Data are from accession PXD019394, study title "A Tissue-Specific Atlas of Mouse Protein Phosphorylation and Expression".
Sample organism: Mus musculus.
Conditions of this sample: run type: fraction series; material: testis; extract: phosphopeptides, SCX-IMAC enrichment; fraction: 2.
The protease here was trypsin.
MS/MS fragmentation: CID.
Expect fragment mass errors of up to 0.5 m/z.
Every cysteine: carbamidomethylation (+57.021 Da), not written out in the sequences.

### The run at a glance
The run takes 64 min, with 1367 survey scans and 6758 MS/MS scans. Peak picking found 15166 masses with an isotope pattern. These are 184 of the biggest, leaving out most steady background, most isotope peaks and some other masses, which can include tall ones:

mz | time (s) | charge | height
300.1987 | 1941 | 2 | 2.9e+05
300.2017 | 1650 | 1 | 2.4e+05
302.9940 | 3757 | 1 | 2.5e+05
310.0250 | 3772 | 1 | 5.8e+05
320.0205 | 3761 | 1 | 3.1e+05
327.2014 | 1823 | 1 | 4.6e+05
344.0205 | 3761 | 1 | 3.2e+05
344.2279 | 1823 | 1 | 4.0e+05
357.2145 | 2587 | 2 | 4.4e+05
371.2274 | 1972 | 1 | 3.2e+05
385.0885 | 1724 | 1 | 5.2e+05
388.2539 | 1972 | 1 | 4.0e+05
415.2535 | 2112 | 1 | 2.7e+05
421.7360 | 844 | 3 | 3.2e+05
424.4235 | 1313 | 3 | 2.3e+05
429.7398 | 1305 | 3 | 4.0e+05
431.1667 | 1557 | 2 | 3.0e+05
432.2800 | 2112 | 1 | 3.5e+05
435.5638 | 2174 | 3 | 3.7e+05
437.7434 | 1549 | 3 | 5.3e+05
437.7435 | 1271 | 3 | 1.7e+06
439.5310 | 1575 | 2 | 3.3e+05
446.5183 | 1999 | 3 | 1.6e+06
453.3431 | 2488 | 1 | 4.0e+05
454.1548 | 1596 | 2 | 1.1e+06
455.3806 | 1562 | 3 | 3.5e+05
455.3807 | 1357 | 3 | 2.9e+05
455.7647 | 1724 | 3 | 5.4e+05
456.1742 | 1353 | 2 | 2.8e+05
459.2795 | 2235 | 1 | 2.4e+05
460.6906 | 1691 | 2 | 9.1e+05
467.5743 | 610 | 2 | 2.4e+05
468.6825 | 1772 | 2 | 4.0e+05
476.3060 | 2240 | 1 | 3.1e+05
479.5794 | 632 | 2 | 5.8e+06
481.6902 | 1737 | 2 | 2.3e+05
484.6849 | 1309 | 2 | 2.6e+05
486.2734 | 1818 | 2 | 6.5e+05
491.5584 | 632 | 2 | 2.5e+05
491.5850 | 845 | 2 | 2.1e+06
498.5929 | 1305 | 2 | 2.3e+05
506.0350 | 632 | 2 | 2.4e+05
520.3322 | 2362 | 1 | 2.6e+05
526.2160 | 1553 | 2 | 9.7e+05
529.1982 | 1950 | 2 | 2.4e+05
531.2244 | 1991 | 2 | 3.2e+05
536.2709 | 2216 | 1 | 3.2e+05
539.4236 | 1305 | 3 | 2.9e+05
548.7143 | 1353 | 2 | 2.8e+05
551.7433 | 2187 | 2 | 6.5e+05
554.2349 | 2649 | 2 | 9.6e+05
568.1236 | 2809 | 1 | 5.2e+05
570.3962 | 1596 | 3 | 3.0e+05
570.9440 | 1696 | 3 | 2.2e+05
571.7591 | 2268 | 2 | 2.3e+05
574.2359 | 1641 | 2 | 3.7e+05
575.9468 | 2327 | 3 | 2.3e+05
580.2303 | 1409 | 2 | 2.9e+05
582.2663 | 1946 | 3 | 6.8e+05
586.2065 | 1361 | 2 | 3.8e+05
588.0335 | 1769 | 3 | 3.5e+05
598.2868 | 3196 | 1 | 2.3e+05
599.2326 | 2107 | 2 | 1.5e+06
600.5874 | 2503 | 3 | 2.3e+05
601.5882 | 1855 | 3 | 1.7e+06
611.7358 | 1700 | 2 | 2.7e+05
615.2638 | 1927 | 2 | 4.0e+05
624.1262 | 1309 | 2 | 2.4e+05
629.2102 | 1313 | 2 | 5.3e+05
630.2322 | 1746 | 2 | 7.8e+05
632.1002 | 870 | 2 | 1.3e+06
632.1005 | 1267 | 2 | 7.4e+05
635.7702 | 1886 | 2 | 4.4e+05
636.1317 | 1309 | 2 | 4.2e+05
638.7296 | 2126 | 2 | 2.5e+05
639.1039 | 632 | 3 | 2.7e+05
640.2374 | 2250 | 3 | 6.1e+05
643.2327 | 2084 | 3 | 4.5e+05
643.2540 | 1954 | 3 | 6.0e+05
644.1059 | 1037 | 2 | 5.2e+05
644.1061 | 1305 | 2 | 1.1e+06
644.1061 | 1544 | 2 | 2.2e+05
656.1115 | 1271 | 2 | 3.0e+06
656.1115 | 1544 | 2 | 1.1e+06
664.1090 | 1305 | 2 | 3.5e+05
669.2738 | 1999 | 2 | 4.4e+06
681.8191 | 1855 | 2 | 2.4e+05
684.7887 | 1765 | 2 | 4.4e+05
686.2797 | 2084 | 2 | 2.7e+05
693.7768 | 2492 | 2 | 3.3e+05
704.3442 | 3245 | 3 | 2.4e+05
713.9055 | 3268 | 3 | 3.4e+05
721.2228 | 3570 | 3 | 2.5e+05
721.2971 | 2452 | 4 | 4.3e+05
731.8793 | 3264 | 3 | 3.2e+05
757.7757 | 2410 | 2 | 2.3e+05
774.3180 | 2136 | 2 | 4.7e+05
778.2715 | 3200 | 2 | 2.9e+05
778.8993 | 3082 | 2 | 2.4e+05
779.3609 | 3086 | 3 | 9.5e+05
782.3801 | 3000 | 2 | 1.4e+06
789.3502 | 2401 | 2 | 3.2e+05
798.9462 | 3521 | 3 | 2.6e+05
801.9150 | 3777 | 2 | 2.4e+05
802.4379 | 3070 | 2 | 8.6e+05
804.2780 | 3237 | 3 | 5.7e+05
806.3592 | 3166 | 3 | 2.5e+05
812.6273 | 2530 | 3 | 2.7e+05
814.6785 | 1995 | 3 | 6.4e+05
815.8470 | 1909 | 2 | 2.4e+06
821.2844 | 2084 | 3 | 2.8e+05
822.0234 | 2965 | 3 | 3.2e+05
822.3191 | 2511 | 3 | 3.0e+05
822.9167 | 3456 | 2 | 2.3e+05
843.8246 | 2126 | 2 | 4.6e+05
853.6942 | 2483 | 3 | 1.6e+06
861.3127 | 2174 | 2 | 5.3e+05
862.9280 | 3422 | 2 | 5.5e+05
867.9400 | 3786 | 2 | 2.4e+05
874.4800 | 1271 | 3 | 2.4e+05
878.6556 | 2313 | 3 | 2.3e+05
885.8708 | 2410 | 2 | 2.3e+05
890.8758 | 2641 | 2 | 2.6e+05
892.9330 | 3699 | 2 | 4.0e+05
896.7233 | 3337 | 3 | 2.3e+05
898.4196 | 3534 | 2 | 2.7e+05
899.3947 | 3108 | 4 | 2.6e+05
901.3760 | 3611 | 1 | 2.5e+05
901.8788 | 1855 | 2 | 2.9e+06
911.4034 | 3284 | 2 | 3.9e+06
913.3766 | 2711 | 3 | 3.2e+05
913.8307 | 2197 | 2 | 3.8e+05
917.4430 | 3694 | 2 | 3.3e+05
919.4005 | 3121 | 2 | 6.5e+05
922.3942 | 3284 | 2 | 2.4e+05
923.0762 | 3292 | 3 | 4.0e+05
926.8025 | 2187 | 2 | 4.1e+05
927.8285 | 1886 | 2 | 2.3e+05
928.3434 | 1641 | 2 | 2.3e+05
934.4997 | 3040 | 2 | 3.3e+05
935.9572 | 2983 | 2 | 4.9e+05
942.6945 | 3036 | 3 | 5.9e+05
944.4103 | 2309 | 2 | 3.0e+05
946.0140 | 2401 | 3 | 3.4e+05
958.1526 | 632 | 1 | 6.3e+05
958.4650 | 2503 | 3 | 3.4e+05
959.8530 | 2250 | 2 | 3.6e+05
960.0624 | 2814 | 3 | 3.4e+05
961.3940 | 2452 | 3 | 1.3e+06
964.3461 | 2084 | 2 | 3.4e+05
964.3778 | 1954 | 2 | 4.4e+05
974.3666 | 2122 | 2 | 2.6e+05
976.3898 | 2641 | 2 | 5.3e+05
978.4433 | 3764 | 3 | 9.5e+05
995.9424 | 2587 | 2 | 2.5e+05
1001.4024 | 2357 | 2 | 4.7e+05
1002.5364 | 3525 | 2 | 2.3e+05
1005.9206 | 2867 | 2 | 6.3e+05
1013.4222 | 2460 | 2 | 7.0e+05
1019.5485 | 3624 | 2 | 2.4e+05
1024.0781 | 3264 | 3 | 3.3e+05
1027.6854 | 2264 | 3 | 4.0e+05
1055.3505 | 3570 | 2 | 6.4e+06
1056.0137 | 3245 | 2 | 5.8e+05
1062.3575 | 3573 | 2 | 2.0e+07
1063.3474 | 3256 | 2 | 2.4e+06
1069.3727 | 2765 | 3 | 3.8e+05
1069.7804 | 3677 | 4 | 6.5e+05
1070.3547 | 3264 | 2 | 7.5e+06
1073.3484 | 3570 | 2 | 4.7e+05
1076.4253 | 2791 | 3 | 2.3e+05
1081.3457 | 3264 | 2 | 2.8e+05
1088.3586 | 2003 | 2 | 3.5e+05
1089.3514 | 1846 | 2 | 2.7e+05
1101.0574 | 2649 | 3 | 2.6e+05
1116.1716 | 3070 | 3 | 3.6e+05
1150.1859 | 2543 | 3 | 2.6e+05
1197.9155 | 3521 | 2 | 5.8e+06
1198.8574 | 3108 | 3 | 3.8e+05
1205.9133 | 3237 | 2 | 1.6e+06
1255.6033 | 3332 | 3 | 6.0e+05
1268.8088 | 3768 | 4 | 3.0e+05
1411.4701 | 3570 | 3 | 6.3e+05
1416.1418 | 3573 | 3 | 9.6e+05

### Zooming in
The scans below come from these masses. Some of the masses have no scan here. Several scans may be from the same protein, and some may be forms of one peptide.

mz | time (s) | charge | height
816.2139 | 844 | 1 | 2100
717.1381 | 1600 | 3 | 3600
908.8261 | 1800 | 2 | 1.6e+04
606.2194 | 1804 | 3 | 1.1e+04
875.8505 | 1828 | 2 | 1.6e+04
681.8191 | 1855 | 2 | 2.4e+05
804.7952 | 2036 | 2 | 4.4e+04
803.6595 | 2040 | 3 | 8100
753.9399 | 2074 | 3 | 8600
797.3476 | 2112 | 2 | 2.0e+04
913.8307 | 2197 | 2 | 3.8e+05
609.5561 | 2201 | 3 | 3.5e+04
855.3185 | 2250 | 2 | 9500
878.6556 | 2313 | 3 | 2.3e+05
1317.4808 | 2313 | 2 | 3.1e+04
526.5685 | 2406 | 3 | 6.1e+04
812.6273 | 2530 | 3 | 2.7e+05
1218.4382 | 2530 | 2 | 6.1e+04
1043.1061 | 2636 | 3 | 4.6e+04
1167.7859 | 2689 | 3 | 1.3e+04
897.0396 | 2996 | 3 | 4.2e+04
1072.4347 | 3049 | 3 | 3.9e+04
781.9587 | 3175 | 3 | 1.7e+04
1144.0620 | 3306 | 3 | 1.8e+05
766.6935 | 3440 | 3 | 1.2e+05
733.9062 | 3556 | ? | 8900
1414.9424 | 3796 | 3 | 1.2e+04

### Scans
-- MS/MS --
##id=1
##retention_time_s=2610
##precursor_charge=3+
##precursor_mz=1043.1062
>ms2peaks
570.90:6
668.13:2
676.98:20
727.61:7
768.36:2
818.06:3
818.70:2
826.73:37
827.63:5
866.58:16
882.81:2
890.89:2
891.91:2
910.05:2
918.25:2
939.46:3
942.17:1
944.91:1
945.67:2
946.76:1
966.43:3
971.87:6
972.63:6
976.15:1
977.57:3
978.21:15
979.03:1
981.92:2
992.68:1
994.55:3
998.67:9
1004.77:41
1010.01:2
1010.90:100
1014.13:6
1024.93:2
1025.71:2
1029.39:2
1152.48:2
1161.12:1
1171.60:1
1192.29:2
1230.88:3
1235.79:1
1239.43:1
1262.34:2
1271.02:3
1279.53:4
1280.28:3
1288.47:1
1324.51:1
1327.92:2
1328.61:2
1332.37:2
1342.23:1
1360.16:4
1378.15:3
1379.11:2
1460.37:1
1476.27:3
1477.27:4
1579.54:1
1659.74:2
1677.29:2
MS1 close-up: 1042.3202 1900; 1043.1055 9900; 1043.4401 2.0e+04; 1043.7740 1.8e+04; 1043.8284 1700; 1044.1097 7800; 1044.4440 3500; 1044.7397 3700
Identified fragments: {"768.36": "y(7)", "570.90": "y(10) 2+", "676.98": "y(12) 2+", "727.61": "y(13) 2+", "826.73": "y(15) 2+", "1024.93": "y(18) 2+", "1476.27": "b(14)", "994.55": "b(19) 2+", "1328.61": "b(25) 2+", "1477.27": "b(28) 2+", "1004.77": "y(19)-H3PO4 2+", "945.67": "b(19)-H3PO4 2+", "1010.90": "precursor-H3PO4 3+"}
First choice: TNS(+79.97)GIS(+79.97)SASGGS(+79.97)TEPTTPDSERPAQALLR [10%]; or TNS(+79.97)GISS(+79.97)ASGGS(+79.97)TEPTTPDSERPAQALLR [10%]; or T(+79.97)NSGIS(+79.97)SASGGS(+79.97)TEPTTPDSERPAQALLR [10%]; or T(+79.97)NSGISS(+79.97)ASGGS(+79.97)TEPTTPDSERPAQALLR [10%]; or something else [60%]
Same sequence; the site is what is uncertain.

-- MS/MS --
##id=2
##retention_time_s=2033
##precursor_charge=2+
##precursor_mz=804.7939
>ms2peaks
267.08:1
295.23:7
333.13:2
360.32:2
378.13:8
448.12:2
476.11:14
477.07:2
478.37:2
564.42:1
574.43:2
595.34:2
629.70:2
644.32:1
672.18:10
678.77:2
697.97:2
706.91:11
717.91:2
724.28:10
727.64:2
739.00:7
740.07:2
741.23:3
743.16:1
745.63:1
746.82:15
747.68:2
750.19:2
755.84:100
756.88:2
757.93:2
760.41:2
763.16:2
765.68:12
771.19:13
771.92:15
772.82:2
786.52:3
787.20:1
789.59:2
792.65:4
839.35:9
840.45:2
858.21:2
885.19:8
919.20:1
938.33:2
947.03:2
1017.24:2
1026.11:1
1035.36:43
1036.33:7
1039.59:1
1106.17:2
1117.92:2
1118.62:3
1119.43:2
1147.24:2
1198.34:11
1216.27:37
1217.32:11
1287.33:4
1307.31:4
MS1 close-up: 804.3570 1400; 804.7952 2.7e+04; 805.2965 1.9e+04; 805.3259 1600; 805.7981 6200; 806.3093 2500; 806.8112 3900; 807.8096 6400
Identified fragments: {"724.28": "y(6)", "839.35": "y(7)", "1035.36": "y(9)", "1216.27": "y(10)", "1287.33": "y(11)", "885.19": "b(8)", "1118.62": "y(10)-H3PO4", "1198.34": "y(10)-H2O", "595.34": "y(11)-H3PO4 2+", "678.77": "y(12)-H3PO4 2+", "295.23": "b(4)-H3PO4", "476.11": "b(5)-H3PO4", "672.18": "b(7)-H3PO4", "787.20": "b(8)-H3PO4", "1147.24": "b(11)-H3PO4", "1307.31": "b(12)-H3PO4", "755.84": "precursor-H3PO4 2+", "840.45": "y(7) isotope", "1036.33": "y(9) isotope", "1119.43": "y(10)-H3PO4 isotope", "1217.32": "y(10) isotope"}
First choice: GPS(+79.97)AT(+79.97)PVDCSLCGK [99%]

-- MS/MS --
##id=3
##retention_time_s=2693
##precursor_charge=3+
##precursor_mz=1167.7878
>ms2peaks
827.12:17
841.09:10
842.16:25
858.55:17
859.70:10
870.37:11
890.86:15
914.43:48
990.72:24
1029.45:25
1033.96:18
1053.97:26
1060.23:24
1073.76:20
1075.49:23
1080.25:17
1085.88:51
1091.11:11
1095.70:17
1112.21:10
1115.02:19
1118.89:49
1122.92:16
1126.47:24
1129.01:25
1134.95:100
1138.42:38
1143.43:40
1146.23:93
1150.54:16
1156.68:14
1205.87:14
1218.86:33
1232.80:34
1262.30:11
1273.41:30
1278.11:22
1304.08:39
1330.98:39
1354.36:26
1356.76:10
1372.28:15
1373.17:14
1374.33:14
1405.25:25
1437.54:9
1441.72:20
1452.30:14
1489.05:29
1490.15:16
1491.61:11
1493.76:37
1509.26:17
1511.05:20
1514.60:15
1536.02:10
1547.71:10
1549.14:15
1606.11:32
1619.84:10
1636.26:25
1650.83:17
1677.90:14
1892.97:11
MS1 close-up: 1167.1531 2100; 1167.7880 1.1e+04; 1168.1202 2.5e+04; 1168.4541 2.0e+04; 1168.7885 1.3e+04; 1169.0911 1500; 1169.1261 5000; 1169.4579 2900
Identified fragments: -
First choice: unidentified

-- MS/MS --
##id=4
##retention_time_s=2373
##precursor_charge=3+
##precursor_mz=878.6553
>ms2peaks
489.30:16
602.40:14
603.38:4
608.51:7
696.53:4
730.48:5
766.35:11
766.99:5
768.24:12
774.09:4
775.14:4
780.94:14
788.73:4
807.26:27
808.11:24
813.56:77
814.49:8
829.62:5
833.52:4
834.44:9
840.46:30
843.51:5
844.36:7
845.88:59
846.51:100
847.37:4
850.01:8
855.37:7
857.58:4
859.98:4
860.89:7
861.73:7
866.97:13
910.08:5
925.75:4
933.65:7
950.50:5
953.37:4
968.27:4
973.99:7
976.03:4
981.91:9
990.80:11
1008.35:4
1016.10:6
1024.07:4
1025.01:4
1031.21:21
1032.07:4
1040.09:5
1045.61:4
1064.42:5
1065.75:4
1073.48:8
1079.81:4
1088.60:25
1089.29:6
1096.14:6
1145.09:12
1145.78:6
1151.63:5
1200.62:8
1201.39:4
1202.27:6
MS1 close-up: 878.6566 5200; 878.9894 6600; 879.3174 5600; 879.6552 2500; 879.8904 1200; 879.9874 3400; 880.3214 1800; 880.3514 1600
Identified fragments: {"489.30": "y(4)", "602.40": "y(5)", "730.48": "y(6)", "843.51": "y(7)", "608.51": "y(10) 2+", "807.26": "y(13) 2+", "973.99": "y(15) 2+", "1031.21": "y(16) 2+", "1145.09": "y(18) 2+", "855.37": "b(7)", "1073.48": "b(17) 2+", "981.91": "y(16)-H3PO4 2+", "1200.62": "y(19)-H2O 2+", "1088.60": "y(17) 2+ or b(18)-H3PO4 2+", "845.88": "precursor-H3PO4 3+", "603.38": "y(5) isotope"}
First choice: SEELDNS(+79.97)S(+79.97)S(+79.97)DDEDKLQIQEGR [50%]; or S(+79.97)EELDNS(+79.97)S(+79.97)SDDEDKLQIQEGR [15%]; or S(+79.97)EELDNSS(+79.97)S(+79.97)DDEDKLQIQEGR [10%]; or S(+79.97)EELDNS(+79.97)SS(+79.97)DDEDKLQIQEGR [10%]
Same sequence; the site is what is uncertain.

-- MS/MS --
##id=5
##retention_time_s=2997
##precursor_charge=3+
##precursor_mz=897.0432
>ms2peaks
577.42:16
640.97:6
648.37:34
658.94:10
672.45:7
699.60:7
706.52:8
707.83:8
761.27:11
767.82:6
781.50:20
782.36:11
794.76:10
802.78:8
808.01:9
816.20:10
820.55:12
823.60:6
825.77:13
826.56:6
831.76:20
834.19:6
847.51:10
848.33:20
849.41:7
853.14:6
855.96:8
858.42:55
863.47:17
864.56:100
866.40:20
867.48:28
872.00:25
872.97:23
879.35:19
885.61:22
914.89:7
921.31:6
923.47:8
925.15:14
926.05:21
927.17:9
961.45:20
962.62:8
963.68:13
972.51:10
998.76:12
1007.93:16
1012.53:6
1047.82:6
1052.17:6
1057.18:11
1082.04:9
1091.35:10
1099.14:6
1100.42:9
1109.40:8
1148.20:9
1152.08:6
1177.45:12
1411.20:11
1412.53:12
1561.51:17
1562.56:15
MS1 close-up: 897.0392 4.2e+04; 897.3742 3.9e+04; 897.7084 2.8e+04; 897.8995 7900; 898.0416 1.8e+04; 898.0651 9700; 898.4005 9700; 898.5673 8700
Identified fragments: {"577.42": "y(5)", "648.37": "y(6)", "761.27": "y(7)", "848.33": "y(8)", "961.45": "y(9)", "1177.45": "y(11)", "1082.04": "y(20) 2+", "1057.18": "b(20) 2+", "1100.42": "b(21) 2+", "1099.14": "b(10)-NH3", "672.45": "b(13)-H3PO4 2+", "707.83": "b(14)-H3PO4 2+", "855.96": "b(16)-H2O 2+", "972.51": "b(19)-H3PO4 2+", "1012.53": "b(19)-H2O 2+", "1007.93": "b(20)-H3PO4 2+", "1047.82": "b(20)-H2O 2+", "864.56": "precursor-H3PO4 3+", "849.41": "y(8) isotope", "962.62": "y(9) isotope"}
First choice: SSKGS(+79.97)PTGS(+79.97)S(+79.97)PNNASELSLASLTEK [30%]; or SS(+79.97)KGSPTGS(+79.97)S(+79.97)PNNASELSLASLTEK [10%]; or S(+79.97)SKGSPTGS(+79.97)S(+79.97)PNNASELSLASLTEK [10%]; or S(+79.97)SKGS(+79.97)PTGSS(+79.97)PNNASELSLASLTEK [5%]; or something else [45%]
Same sequence; the site is what is uncertain.

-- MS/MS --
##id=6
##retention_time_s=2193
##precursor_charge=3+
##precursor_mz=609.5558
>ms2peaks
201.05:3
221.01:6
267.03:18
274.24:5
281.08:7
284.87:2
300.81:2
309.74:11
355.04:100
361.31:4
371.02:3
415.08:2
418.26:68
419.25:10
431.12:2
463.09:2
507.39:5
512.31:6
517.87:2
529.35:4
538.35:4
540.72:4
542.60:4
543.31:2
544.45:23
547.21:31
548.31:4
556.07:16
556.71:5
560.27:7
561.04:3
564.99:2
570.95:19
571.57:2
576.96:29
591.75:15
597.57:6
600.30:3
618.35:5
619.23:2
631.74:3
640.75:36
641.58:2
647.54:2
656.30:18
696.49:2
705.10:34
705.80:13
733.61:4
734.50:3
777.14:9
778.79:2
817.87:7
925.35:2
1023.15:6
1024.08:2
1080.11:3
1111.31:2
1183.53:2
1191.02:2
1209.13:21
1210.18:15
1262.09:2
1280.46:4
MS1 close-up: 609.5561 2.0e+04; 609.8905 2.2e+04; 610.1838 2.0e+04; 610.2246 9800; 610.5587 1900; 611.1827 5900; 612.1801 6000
Identified fragments: {"361.31": "y(3)", "418.26": "y(4)", "547.21": "y(5)", "618.35": "y(6)", "309.74": "y(6) 2+", "431.12": "b(4)", "560.27": "b(5)", "1023.15": "b(8)", "512.31": "b(8) 2+", "1080.11": "b(9)", "540.72": "b(9) 2+", "1209.13": "b(10)", "1280.46": "b(11)", "640.75": "b(11) 2+", "705.10": "b(12) 2+", "733.61": "b(13) 2+", "777.14": "b(14) 2+", "529.35": "y(5)-H2O", "600.30": "y(6)-H2O", "925.35": "b(8)-H3PO4", "1111.31": "b(10)-H3PO4", "556.07": "b(10)-H3PO4 2+", "591.75": "b(11)-H3PO4 2+", "631.74": "b(11)-H2O 2+", "656.30": "b(12)-H3PO4 2+", "817.87": "b(15)-H2O 2+", "576.96": "precursor-H3PO4 3+", "419.25": "y(4) isotope", "548.31": "y(5) isotope", "619.23": "y(6) isotope", "1024.08": "b(8) isotope", "1210.18": "b(10) isotope"}
First choice: MGLEES(+79.97)S(+79.97)EGEAEGSVR [99%]

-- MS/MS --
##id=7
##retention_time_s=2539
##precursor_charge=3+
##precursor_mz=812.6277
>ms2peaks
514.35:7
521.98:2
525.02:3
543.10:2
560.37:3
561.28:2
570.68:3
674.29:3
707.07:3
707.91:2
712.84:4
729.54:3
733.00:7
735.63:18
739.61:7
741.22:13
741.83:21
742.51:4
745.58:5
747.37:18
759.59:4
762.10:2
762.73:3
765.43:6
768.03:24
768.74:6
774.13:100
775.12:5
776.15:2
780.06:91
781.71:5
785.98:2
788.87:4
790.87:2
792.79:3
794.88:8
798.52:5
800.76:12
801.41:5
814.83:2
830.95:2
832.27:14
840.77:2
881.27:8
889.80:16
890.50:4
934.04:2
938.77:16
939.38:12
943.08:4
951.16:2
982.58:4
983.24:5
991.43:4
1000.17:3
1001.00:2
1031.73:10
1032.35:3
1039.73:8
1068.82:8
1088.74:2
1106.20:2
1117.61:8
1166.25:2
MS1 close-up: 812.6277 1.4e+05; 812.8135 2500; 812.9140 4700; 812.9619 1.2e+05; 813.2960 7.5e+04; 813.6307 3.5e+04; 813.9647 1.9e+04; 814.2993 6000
Identified fragments: {"674.29": "y(5)", "747.37": "y(12) 2+", "881.27": "y(14) 2+", "938.77": "y(15) 2+", "1031.73": "y(16) 2+", "774.13": "y(19) 3+", "1000.17": "b(9)", "832.27": "y(14)-H3PO4 2+", "889.80": "y(15)-H3PO4 2+", "1068.82": "y(18)-H3PO4 2+", "741.83": "y(19)-H3PO4 3+", "780.06": "precursor-H3PO4 3+"}
First choice: DSGNWDTS(+79.97)GS(+79.97)ELS(+79.97)EGELEKR [75%]; or DSGNWDT(+79.97)SGS(+79.97)ELS(+79.97)EGELEKR [15%]
Same sequence; the site is what is uncertain.

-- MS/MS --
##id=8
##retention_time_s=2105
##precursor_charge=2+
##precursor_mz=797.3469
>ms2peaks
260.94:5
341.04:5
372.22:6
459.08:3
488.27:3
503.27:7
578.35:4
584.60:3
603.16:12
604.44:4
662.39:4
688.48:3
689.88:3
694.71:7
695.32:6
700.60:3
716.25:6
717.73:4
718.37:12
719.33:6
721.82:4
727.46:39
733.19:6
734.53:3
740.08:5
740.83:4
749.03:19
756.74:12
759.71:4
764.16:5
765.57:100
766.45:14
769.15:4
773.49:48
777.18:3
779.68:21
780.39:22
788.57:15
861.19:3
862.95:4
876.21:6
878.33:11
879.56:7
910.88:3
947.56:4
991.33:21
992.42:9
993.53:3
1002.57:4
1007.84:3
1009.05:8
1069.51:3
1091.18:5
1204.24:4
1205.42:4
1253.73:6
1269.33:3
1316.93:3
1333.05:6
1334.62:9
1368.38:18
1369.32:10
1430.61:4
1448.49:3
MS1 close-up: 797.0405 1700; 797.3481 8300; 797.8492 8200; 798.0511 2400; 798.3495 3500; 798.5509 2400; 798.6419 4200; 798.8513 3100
Identified fragments: {"503.27": "y(4)", "718.37": "y(6)", "878.33": "y(7)", "991.33": "y(8)", "1368.38": "y(11)", "749.03": "y(12) 2+", "341.04": "b(3)", "488.27": "b(4)", "603.16": "b(5)", "716.25": "b(6)", "876.21": "b(7)", "372.22": "y(3)-H2O", "1430.61": "b(12)-NH3", "788.57": "precursor-H2O 2+", "719.33": "y(6) isotope", "992.42": "y(8) isotope", "1369.32": "y(11) isotope"}
First choice: PQDM(+15.99)DLCSQLENK [99%]

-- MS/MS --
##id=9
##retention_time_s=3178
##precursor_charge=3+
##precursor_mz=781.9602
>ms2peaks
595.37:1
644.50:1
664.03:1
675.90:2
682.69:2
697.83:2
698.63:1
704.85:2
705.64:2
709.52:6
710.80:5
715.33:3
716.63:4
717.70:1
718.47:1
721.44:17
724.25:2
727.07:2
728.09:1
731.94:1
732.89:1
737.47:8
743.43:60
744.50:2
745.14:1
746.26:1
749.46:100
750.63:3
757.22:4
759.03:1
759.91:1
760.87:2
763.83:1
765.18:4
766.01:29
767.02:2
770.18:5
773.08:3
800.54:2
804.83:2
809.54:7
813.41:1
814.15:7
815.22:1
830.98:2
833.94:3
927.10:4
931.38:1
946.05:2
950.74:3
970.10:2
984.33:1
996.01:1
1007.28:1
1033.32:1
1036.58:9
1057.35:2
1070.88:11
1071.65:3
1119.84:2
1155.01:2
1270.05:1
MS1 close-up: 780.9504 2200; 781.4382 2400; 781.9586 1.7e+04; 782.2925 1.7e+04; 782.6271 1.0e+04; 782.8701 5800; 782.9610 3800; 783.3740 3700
Identified fragments: {"814.15": "y(7)", "927.10": "y(8)", "833.94": "y(14) 2+", "765.18": "b(7)", "766.01": "b(13) 2+", "809.54": "b(14) 2+", "1036.58": "b(18) 2+", "1057.35": "y(10)-H3PO4", "1070.88": "b(19)-H3PO4 2+", "721.44": "y(18) 3+ or y(12) 2+", "749.46": "precursor-H3PO4 3+", "815.22": "y(7) isotope"}
First choice: (-17.03)-QAPPDWSHMRDIISS(+79.97)DGDS(+79.97)S [55%]; or (-17.03)-QAPPDWSHMRDIISS(+79.97)DGDSS(+79.97) [15%]; or (-17.03)-QAPPDWSHMRDIIS(+79.97)SDGDS(+79.97)S [10%]; or (-17.03)-QAPPDWSHMRDIISSDGDS(+79.97)S(+79.97) [5%]
Same sequence; the site is what is uncertain.

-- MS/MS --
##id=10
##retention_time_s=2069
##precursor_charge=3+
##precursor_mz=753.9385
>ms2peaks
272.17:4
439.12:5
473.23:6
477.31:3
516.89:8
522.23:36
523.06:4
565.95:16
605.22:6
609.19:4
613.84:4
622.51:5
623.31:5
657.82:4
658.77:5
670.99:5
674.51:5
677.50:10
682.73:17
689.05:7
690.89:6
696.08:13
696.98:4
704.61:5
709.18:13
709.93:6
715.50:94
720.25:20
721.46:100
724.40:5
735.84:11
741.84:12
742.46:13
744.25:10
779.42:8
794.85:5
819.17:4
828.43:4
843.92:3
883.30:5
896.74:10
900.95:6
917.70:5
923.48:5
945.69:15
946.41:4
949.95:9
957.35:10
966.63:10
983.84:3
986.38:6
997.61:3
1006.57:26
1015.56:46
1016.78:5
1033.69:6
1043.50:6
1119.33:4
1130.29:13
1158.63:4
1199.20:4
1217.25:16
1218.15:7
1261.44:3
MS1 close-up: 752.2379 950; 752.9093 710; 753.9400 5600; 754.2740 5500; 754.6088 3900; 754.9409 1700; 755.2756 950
Identified fragments: {"272.17": "y(2)", "439.12": "y(3)", "522.23": "y(8) 2+", "828.43": "y(13) 2+", "949.95": "y(15) 2+", "1015.56": "y(16) 2+", "677.50": "y(16) 3+", "720.25": "y(17) 3+", "605.22": "b(5)", "1217.25": "b(10)", "657.82": "b(11) 2+", "473.23": "y(8)-H3PO4 2+", "735.84": "y(12)-H2O 2+", "900.95": "y(15)-H3PO4 2+", "966.63": "y(16)-H3PO4 2+", "1119.33": "b(10)-H3PO4", "945.69": "b(16)-H3PO4 2+", "516.89": "b(9)-H3PO4 2+ or y(9)-H3PO4 2+", "565.95": "y(9) 2+ or b(9) 2+", "696.08": "y(11) 2+ or y(12)-H3PO4 2+", "1130.29": "y(9) or b(9)", "721.46": "precursor-H3PO4 3+", "1218.15": "b(10) isotope"}
First choice: TEMDKS(+79.97)PFNSPS(+79.97)PQDS(+79.97)PR [95%]

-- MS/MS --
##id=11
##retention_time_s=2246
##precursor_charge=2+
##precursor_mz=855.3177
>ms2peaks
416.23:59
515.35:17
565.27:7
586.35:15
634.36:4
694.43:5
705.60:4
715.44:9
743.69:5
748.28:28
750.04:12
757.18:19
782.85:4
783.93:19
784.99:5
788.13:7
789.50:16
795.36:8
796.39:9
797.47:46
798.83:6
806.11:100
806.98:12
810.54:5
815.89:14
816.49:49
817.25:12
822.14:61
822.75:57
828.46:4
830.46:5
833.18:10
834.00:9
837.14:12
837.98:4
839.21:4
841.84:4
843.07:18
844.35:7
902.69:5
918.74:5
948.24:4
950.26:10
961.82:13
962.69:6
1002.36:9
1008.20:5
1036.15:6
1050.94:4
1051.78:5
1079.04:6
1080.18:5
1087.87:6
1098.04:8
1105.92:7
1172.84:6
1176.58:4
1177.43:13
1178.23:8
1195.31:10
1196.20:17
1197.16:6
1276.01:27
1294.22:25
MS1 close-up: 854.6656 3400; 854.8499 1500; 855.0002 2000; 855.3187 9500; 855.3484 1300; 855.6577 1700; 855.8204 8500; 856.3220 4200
Identified fragments: {"416.23": "y(3)", "515.35": "y(4)", "586.35": "y(5)", "715.44": "y(6)", "844.35": "y(7)", "1195.31": "b(10)", "1294.22": "b(11)", "565.27": "y(10)-H3PO4 2+", "806.11": "precursor-H3PO4 2+"}
First choice: EES(+79.97)GSS(+79.97)EEEAVLQR [50%]; or EES(+79.97)GS(+79.97)SEEEAVLQR [30%]; or EESGS(+79.97)S(+79.97)EEEAVLQR [10%]
Same sequence; the site is what is uncertain.

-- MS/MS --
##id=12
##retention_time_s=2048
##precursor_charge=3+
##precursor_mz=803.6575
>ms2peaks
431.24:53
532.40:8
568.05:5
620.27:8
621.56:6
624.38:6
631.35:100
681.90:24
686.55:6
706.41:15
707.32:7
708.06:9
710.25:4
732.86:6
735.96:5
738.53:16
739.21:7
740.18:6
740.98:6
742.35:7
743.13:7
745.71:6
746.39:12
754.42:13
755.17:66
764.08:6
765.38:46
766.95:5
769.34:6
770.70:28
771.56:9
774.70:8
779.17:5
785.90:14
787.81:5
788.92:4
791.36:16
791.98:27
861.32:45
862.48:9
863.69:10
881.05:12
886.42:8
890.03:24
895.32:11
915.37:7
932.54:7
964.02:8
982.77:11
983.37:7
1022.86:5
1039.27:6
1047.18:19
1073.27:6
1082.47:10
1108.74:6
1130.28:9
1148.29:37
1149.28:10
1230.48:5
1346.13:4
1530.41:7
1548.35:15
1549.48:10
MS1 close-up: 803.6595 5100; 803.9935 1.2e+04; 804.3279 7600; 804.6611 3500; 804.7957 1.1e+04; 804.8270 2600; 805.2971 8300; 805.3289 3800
Identified fragments: {"620.27": "y(5)", "861.32": "y(8)", "431.24": "y(8) 2+", "532.40": "y(10) 2+", "631.35": "y(12) 2+", "681.90": "y(13) 2+", "739.21": "y(14) 2+", "890.03": "y(17) 2+", "982.77": "y(19) 2+", "1047.18": "b(10)", "1148.29": "b(11)", "1548.35": "b(15)", "774.70": "b(15) 2+", "895.32": "b(18) 2+", "1082.47": "b(21) 2+", "746.39": "y(7)-H2O", "881.05": "y(17)-H2O 2+", "1130.28": "b(11)-H2O", "1530.41": "b(15)-H2O", "886.42": "b(18)-H2O 2+", "1022.86": "b(20)-H2O 2+", "1073.27": "b(21)-H2O 2+", "862.48": "y(8) isotope", "1149.28": "b(11) isotope", "1549.48": "b(15) isotope"}
First choice: ADEEGEGDEDTPTSDPGSCLTAR [90%]

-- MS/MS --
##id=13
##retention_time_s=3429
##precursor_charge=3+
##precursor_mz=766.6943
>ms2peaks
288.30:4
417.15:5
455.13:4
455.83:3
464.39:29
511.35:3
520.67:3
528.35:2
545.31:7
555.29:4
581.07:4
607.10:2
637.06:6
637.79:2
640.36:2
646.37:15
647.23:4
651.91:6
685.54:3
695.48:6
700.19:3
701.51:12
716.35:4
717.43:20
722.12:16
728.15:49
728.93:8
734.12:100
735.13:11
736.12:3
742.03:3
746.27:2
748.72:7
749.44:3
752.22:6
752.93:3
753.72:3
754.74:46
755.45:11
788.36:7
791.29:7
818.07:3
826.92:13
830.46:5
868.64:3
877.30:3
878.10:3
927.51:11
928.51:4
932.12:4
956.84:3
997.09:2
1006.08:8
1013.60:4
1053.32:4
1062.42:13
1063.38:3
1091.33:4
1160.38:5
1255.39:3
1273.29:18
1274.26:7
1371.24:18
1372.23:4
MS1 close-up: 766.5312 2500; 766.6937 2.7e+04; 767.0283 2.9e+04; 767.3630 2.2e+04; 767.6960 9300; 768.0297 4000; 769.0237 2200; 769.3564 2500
Identified fragments: {"288.30": "y(2)", "545.31": "y(4)", "646.37": "y(5)", "717.43": "y(6)", "830.46": "y(7)", "927.51": "y(8)", "464.39": "y(8) 2+", "826.92": "b(15) 2+", "1006.08": "b(18) 2+", "1062.42": "b(19) 2+", "555.29": "y(10)-H3PO4 2+", "752.93": "y(13)-H3PO4 2+", "788.36": "y(14)-H3PO4 2+", "1013.60": "b(19)-H3PO4 2+", "734.12": "precursor-H3PO4 3+", "647.23": "y(5) isotope"}
First choice: EPTPSIAS(+79.97)DIS(+79.97)LPIATQELR [60%]; or EPT(+79.97)PSIASDIS(+79.97)LPIATQELR [20%]; or EPTPS(+79.97)IASDIS(+79.97)LPIATQELR [10%]
Same sequence; the site is what is uncertain.

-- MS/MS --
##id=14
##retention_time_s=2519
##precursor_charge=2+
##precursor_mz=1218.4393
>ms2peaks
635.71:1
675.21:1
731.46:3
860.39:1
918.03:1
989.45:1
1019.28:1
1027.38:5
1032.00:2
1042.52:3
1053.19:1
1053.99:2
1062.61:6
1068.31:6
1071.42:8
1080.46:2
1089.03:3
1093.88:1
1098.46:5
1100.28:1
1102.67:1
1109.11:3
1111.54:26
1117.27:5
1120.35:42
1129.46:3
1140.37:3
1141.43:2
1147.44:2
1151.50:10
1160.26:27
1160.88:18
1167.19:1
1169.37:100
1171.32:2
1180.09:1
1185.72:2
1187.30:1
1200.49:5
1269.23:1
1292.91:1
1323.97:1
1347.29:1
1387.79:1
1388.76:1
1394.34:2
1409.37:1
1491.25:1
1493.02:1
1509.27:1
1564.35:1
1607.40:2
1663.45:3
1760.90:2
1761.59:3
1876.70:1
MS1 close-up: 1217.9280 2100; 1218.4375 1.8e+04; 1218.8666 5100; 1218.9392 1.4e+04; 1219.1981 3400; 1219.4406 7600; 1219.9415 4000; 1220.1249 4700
Identified fragments: {"731.46": "y(6)", "1027.38": "y(8)", "1140.37": "y(9)", "1761.59": "y(14)", "1089.03": "y(17) 2+", "1117.27": "y(18) 2+", "1160.88": "y(19) 2+", "1042.52": "y(9)-H3PO4", "1663.45": "y(14)-H3PO4", "1068.31": "y(18)-H3PO4 2+", "1607.40": "b(14)-H3PO4", "1169.37": "precursor-H3PO4 2+", "1141.43": "y(9) isotope"}
First choice: DSGNWDTS(+79.97)GS(+79.97)ELS(+79.97)EGELEKR [40%]; or DSGNWDT(+79.97)S(+79.97)GSELS(+79.97)EGELEKR [35%]; or DSGNWDT(+79.97)SGS(+79.97)ELS(+79.97)EGELEKR [20%]
Same sequence; the site is what is uncertain.

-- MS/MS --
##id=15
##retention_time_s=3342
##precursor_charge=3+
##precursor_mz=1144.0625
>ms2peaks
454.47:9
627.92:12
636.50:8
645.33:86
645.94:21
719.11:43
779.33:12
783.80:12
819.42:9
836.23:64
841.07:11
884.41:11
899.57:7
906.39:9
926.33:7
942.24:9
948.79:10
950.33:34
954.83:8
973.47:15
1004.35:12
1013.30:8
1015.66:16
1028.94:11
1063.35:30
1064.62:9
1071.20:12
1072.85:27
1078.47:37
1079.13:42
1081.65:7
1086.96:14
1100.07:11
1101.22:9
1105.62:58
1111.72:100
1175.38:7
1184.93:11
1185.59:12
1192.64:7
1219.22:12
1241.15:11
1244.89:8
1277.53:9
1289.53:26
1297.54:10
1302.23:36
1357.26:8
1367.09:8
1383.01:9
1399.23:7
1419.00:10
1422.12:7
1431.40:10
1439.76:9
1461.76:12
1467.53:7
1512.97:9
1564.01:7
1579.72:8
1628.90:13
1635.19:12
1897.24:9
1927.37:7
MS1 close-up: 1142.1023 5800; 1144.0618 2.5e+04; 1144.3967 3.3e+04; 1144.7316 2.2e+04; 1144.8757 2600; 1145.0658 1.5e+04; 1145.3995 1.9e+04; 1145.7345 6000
Identified fragments: {"779.33": "y(6)", "836.23": "y(7)", "950.33": "y(8)", "1063.35": "y(9)", "1289.53": "y(11)", "645.33": "y(11) 2+", "719.11": "y(12) 2+", "783.80": "y(13) 2+", "841.07": "y(14) 2+", "1013.30": "y(17) 2+", "1244.89": "y(20) 2+", "1302.23": "y(21) 2+", "1431.40": "y(23) 2+", "1635.19": "b(12)", "1241.15": "b(19) 2+", "1564.01": "b(25) 2+", "1628.90": "b(26) 2+", "1004.35": "y(17)-H2O 2+", "884.41": "b(14)-H3PO4 2+", "948.79": "b(15)-H3PO4 2+", "1277.53": "b(21)-H3PO4 2+", "1399.23": "b(23)-H3PO4 2+", "1579.72": "b(26)-H3PO4 2+", "1071.20": "b(8) or b(16) 2+", "1111.72": "precursor-H3PO4 3+"}
First choice: WTS(+79.97)DEEDKS(+79.97)S(+79.97)DDDDEFPELNGPFCAER [45%]; or WT(+79.97)SDEEDKS(+79.97)S(+79.97)DDDDEFPELNGPFCAER [25%]; or WT(+79.97)S(+79.97)DEEDKS(+79.97)SDDDDEFPELNGPFCAER [10%]; or WT(+79.97)S(+79.97)DEEDKSS(+79.97)DDDDEFPELNGPFCAER [10%]
Same sequence; the site is what is uncertain.

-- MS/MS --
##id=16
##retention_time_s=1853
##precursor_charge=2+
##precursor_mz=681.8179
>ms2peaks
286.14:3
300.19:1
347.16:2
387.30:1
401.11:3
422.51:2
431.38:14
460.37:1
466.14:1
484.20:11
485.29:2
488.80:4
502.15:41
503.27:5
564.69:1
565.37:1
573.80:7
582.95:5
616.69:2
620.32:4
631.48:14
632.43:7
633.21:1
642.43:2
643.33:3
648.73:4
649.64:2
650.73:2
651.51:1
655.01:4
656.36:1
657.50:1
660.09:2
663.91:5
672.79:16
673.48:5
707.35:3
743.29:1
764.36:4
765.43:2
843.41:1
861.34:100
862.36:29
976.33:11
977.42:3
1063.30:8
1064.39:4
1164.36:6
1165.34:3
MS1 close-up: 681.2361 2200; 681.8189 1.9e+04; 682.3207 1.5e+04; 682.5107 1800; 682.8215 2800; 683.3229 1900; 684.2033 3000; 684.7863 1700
Compared with scan 12, this peptide measures about 1046.33 Da lighter. Recurring here: scan 12's y(5), y(8), y(8) 2+ and y(12) 2+. Moved by the same mass: scan 12's b(15) to 502.15 (b(5) here).
Identified fragments: {"347.16": "y(3)", "620.32": "y(5)", "707.35": "y(6)", "764.36": "y(7)", "861.34": "y(8)", "431.38": "y(8) 2+", "976.33": "y(9)", "488.80": "y(9) 2+", "1063.30": "y(10)", "1164.36": "y(11)", "582.95": "y(11) 2+", "631.48": "y(12) 2+", "502.15": "b(5)", "743.29": "b(8)", "484.20": "b(5)-H2O", "672.79": "precursor-H2O 2+", "485.29": "b(5)-H2O isotope", "503.27": "b(5) isotope", "765.43": "y(7) isotope", "862.36": "y(8) isotope", "977.42": "y(9) isotope", "1064.39": "y(10) isotope", "1165.34": "y(11) isotope"}
First choice: TPTSDPGSCLTAR [99%]

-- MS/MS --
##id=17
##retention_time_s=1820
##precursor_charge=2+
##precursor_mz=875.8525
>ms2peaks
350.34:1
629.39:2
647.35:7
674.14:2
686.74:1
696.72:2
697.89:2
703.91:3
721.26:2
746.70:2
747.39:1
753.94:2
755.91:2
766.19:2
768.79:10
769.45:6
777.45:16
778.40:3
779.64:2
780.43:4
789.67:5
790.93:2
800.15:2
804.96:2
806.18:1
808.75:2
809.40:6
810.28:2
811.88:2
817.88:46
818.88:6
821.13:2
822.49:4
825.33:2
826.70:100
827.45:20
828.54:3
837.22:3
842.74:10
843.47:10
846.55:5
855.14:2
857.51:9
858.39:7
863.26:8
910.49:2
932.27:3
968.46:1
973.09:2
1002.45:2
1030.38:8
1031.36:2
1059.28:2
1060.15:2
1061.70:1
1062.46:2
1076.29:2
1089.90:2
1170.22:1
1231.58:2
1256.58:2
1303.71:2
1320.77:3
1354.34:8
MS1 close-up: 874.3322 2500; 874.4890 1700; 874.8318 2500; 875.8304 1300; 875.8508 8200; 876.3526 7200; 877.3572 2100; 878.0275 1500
Identified fragments: {"863.26": "y(8)", "1030.38": "y(9)", "1354.34": "y(12)", "804.96": "y(14) 2+", "721.26": "b(7)", "1002.45": "b(9)", "932.27": "y(9)-H3PO4", "1256.58": "y(12)-H3PO4", "755.91": "y(14)-H3PO4 2+", "826.70": "precursor-H3PO4 2+", "1031.36": "y(9) isotope"}
First choice: AASS(+79.97)PNLS(+79.97)NGETESVK [50%]; or AAS(+79.97)SPNLS(+79.97)NGETESVK [40%]
Same sequence; the site is what is uncertain.

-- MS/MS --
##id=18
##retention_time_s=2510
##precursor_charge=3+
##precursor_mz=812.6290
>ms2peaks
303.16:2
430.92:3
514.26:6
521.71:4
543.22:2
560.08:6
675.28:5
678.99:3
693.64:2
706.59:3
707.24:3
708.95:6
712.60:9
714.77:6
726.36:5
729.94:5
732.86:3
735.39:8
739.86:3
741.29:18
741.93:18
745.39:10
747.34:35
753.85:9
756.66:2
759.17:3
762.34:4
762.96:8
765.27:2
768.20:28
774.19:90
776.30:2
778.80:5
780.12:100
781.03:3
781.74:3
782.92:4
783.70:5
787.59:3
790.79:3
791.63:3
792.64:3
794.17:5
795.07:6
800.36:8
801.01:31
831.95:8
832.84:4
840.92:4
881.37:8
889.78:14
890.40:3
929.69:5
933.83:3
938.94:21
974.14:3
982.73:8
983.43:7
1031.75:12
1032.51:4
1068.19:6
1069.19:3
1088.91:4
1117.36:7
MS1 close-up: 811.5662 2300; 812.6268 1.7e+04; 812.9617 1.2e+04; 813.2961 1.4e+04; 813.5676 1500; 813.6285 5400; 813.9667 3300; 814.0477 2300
Identified fragments: {"303.16": "y(2)", "747.34": "y(12) 2+", "881.37": "y(14) 2+", "938.94": "y(15) 2+", "1031.75": "y(16) 2+", "1088.91": "y(17) 2+", "1117.36": "y(18) 2+", "745.39": "y(18) 3+", "774.19": "y(19) 3+", "560.08": "b(5)", "675.28": "b(6)", "776.30": "b(7)", "889.78": "y(15)-H3PO4 2+", "741.93": "y(19)-H3PO4 3+", "543.22": "b(5)-NH3", "780.12": "precursor-H3PO4 3+"}
First choice: DSGNWDTS(+79.97)GS(+79.97)ELS(+79.97)EGELEKR [55%]; or DSGNWDT(+79.97)SGS(+79.97)ELS(+79.97)EGELEKR [20%]; or DSGNWDT(+79.97)S(+79.97)GSELS(+79.97)EGELEKR [20%]
Same sequence; the site is what is uncertain.

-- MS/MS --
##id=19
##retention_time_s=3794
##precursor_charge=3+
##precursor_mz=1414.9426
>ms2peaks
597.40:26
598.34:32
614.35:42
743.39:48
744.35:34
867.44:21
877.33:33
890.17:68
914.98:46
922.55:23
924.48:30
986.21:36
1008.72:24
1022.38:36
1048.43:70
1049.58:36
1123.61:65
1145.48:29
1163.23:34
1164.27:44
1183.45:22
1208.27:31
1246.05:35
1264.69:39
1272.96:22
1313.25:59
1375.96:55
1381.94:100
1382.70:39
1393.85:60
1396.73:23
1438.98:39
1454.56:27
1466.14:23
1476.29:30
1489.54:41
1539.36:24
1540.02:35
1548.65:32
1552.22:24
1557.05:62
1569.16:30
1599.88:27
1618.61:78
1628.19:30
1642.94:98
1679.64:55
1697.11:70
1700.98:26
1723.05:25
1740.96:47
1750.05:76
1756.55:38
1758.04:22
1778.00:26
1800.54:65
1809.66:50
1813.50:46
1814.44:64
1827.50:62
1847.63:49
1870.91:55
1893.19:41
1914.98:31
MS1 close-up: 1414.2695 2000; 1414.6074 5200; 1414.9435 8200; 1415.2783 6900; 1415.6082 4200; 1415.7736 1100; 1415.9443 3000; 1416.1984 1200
Identified fragments: {"614.35": "y(6)", "743.39": "y(7)", "890.17": "y(8)", "1048.43": "y(10)", "1264.69": "y(12)", "867.44": "y(16) 2+", "1208.27": "y(23) 2+", "1272.96": "y(24) 2+", "1466.14": "y(27) 2+", "1642.94": "y(30) 2+", "1778.00": "y(33) 2+", "1870.91": "y(34) 2+", "1489.54": "b(28) 2+", "1540.02": "b(29) 2+", "1750.05": "b(33) 2+", "1814.44": "b(34) 2+", "597.40": "y(6)-NH3", "1145.48": "y(11)-H2O", "1700.98": "b(33)-H3PO4 2+", "1381.94": "precursor-H3PO4 3+", "1049.58": "y(10) isotope"}
First choice: DVAGASWGNVS(+79.97)GEEEEEEDGPAVLVEQLTDSAM(+15.99)EPTGPSR with an M+2 precursor [70%]; or DVAGAS(+79.97)WGNVSGEEEEEEDGPAVLVEQLTDSAM(+15.99)EPTGPSR with an M+2 precursor [10%]; or DVAGASWGN(+0.98)VS(+79.97)GEEEEEEDGPAVLVEQLTDSAM(+15.99)EPTGPSR with an M+1 precursor [5%]; or something else [15%]

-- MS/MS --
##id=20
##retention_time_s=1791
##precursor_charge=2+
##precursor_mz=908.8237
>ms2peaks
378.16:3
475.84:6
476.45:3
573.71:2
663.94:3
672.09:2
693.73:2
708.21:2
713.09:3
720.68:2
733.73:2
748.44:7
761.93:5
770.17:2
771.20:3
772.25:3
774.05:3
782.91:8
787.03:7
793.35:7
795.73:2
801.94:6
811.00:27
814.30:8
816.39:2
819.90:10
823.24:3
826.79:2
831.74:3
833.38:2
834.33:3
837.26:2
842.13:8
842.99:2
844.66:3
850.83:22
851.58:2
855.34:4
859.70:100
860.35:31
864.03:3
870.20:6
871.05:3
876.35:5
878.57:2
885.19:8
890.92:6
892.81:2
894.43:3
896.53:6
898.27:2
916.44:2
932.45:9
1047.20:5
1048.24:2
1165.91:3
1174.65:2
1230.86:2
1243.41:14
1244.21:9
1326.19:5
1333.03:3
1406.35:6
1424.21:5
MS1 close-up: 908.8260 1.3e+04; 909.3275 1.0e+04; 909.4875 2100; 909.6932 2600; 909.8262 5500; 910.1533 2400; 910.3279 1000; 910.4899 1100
Against scan 2, the neutral mass is about 208.06 Da heavier. Shared peaks include that scan's b(8). Moved by the same mass: that scan's y(6) to 932.45 (y(7) here), y(7) to 1047.20 (y(8) here), y(9) to 1243.41 (y(10) here).
Identified fragments: {"772.25": "y(6)", "932.45": "y(7)", "1047.20": "y(8)", "1243.41": "y(10)", "770.17": "b(7)", "885.19": "b(8)", "834.33": "y(7)-H3PO4", "1406.35": "y(11)-H2O", "672.09": "b(7)-H3PO4", "859.70": "precursor-H3PO4 2+"}
First choice: GPS(+79.97)AT(+79.97)PVDCS(+79.97)LCGKK [98%]

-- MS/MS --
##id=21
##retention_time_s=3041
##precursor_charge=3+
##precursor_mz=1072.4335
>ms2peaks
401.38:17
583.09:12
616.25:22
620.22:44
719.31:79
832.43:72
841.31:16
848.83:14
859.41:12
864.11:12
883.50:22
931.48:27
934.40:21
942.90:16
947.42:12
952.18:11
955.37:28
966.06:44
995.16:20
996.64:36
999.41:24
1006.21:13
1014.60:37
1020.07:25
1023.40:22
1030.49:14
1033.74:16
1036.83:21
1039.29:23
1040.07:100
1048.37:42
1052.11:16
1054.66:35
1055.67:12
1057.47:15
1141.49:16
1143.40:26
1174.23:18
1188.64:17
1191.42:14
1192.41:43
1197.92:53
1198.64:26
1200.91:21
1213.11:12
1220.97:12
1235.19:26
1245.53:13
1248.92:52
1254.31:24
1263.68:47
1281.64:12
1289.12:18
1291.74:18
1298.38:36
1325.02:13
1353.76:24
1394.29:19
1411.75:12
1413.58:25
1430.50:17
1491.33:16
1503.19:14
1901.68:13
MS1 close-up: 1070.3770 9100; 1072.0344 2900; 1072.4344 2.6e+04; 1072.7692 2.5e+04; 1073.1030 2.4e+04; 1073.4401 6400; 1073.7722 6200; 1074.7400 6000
Identified fragments: {"620.22": "y(5)", "719.31": "y(6)", "832.43": "y(7)", "931.48": "y(8)", "841.31": "y(14) 2+", "955.37": "y(16) 2+", "1020.07": "y(17) 2+", "1141.49": "y(19) 2+", "1197.92": "y(20) 2+", "1263.68": "y(21) 2+", "934.40": "b(9)", "999.41": "b(17) 2+", "1192.41": "b(21) 2+", "1248.92": "b(22) 2+", "1298.38": "b(23) 2+", "1413.58": "b(25) 2+", "848.83": "y(15)-H3PO4 2+", "1036.83": "b(19)-H3PO4 2+", "1040.07": "precursor-H3PO4 3+"}
First choice: EASETTAMLQDEDLS(+79.97)S(+79.97)EGDDVIVETSQR [85%]; or something else [15%]

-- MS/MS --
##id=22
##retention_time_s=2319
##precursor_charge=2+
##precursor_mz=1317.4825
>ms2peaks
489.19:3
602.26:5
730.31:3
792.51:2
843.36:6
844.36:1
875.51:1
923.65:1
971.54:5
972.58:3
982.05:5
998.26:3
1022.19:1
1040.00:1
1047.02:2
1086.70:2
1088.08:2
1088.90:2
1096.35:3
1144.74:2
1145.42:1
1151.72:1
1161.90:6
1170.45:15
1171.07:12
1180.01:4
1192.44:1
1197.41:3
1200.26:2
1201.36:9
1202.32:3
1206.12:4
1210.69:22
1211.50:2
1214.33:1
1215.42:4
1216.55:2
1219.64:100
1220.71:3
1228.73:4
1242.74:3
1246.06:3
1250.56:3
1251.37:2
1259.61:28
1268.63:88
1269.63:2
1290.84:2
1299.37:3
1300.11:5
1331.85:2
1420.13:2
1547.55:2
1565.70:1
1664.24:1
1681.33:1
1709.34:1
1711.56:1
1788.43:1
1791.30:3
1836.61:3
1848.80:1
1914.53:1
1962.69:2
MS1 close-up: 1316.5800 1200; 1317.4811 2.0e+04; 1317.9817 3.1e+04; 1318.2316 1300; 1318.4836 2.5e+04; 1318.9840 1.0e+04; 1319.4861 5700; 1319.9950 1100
Identified fragments: {"489.19": "y(4)", "602.26": "y(5)", "730.31": "y(6)", "843.36": "y(7)", "971.54": "y(8)", "1086.70": "y(9)", "1215.42": "y(10)", "1022.19": "b(8)", "1791.30": "b(14)", "1962.69": "y(16)-H3PO4", "982.05": "y(16)-H3PO4 2+", "1171.07": "b(9)-H2O", "1206.12": "b(10)-H3PO4", "1268.63": "precursor-H3PO4 2+", "844.36": "y(7) isotope", "972.58": "y(8) isotope", "1216.55": "y(10) isotope"}
First choice: SEELDNS(+79.97)S(+79.97)S(+79.97)DDEDKLQIQEGR [80%]; or something else [20%]

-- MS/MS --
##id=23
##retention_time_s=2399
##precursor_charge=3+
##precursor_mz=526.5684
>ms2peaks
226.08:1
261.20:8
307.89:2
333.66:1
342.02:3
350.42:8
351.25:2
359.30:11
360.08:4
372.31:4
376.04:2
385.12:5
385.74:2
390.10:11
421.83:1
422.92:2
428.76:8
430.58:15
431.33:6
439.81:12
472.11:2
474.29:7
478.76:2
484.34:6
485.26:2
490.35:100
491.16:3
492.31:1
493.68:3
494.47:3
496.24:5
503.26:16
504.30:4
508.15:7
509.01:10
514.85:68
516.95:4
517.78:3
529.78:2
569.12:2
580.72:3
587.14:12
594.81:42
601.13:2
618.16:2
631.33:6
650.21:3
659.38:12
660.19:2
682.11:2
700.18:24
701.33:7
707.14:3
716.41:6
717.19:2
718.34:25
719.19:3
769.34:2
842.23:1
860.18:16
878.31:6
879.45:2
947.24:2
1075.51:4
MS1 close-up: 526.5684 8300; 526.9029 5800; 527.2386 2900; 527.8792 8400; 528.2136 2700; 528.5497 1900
Compared with scan 8, this peptide measures about 16.00 Da lighter. Shared peaks include that scan's y(4), y(6) and y(7). Shifted by that mass: that scan's b(4) to 472.11, b(5) to 587.14, b(6) to 700.18, b(7) to 860.18.
Identified fragments: {"261.20": "y(2)", "390.10": "y(3)", "503.26": "y(4)", "631.33": "y(5)", "718.34": "y(6)", "878.31": "y(7)", "439.81": "y(7) 2+", "496.24": "y(8) 2+", "226.08": "b(2)", "472.11": "b(4)", "587.14": "b(5)", "700.18": "b(6)", "860.18": "b(7)", "430.58": "b(7) 2+", "474.29": "b(8) 2+", "594.81": "b(10) 2+", "659.38": "b(11) 2+", "716.41": "b(12) 2+", "650.21": "b(11)-H2O 2+", "350.42": "b(6) 2+ or y(6)-H2O 2+", "504.30": "y(4) isotope", "719.19": "y(6) isotope", "879.45": "y(7) isotope"}
First choice: PQDMDLCSQLENK [99%]

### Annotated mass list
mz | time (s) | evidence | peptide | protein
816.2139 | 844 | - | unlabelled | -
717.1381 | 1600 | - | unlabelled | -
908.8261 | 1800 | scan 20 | GPS(+79.97)AT(+79.97)PVDCS(+79.97)LCGKK | Spdya
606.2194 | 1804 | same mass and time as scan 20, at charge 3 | GPS(+79.97)AT(+79.97)PVDCS(+79.97)LCGKK | Spdya
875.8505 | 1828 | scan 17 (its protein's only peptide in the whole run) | AASS(+79.97)PNLS(+79.97)NGETESVK (site uncertain) | Map4k4 (rests on one peptide)
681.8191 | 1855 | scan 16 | TPTSDPGSCLTAR | Gnl1
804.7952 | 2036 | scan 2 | GPS(+79.97)AT(+79.97)PVDCSLCGK | Spdya
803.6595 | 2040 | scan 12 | ADEEGEGDEDTPTSDPGSCLTAR | Gnl1
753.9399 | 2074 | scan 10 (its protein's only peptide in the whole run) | TEMDKS(+79.97)PFNSPS(+79.97)PQDS(+79.97)PR | Nfic (rests on one peptide)
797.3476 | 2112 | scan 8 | PQDM(+15.99)DLCSQLENK | Setx
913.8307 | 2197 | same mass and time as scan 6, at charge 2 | MGLEES(+79.97)S(+79.97)EGEAEGSVR | Hirip3
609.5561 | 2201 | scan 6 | MGLEES(+79.97)S(+79.97)EGEAEGSVR | Hirip3
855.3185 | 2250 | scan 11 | EES(+79.97)GSS(+79.97)EEEAVLQR (site uncertain) | Hirip3
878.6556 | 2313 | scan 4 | SEELDNS(+79.97)S(+79.97)S(+79.97)DDEDKLQIQEGR (site uncertain) | Setx
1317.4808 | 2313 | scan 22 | SEELDNS(+79.97)S(+79.97)S(+79.97)DDEDKLQIQEGR (uncertain) | Setx, if the peptide is right
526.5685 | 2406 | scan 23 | PQDMDLCSQLENK | Setx
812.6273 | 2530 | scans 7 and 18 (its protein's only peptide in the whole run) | DSGNWDTS(+79.97)GS(+79.97)ELS(+79.97)EGELEKR (site uncertain) | Prpf40a (rests on one peptide)
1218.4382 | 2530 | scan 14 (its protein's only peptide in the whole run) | DSGNWDTS(+79.97)GS(+79.97)ELS(+79.97)EGELEKR (site uncertain) | Prpf40a (rests on one peptide)
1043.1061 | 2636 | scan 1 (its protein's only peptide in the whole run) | TNS(+79.97)GIS(+79.97)SASGGS(+79.97)TEPTTPDSERPAQALLR (only a guess) | Ralgapb, if the peptide is right (rests on one peptide)
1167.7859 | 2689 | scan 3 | unlabelled | -
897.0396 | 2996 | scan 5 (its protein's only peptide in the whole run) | SSKGS(+79.97)PTGS(+79.97)S(+79.97)PNNASELSLASLTEK (only a guess) | Specc1, if the peptide is right (rests on one peptide)
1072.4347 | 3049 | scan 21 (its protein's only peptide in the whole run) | EASETTAMLQDEDLS(+79.97)S(+79.97)EGDDVIVETSQR | Slc41a2 (rests on one peptide)
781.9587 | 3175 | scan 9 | (-17.03)-QAPPDWSHMRDIISS(+79.97)DGDS(+79.97)S (site uncertain) | Hirip3
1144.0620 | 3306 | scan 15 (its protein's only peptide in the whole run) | WTS(+79.97)DEEDKS(+79.97)S(+79.97)DDDDEFPELNGPFCAER (site uncertain) | Lrrc46 (rests on one peptide)
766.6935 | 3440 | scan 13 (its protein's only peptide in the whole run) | EPTPSIAS(+79.97)DIS(+79.97)LPIATQELR (site uncertain) | Esyt2 (rests on one peptide)
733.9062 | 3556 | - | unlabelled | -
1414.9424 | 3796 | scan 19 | DVAGASWGNVS(+79.97)GEEEEEEDGPAVLVEQLTDSAM(+15.99)EPTGPSR with an M+2 precursor (modification uncertain) | Gnl1

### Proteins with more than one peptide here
- Scans 2 and 20: 2 peptides of Speedy protein A (Spdya, Q5IBH7). These scans cover residues 219-233 of its 310 residues.
- Scans 4, 8 and 23: 2 peptides of Probable helicase senataxin (Setx, A2AKX3). These scans cover residues 864-884 and 1487-1499 of its 2646 residues. Scan 22 may belong here too.
- Scans 6, 9 and 11: 3 peptides of HIRA-interacting protein 3 (Hirip3, Q8BLH7). These scans cover residues 147-162, 203-216 and 582-601 of its 601 residues.
- Scans 12, 16 and 19: 3 peptides of Guanine nucleotide-binding protein-like 1 (Gnl1, P36916). These scans cover residues 314-353 and 574-596 of its 607 residues.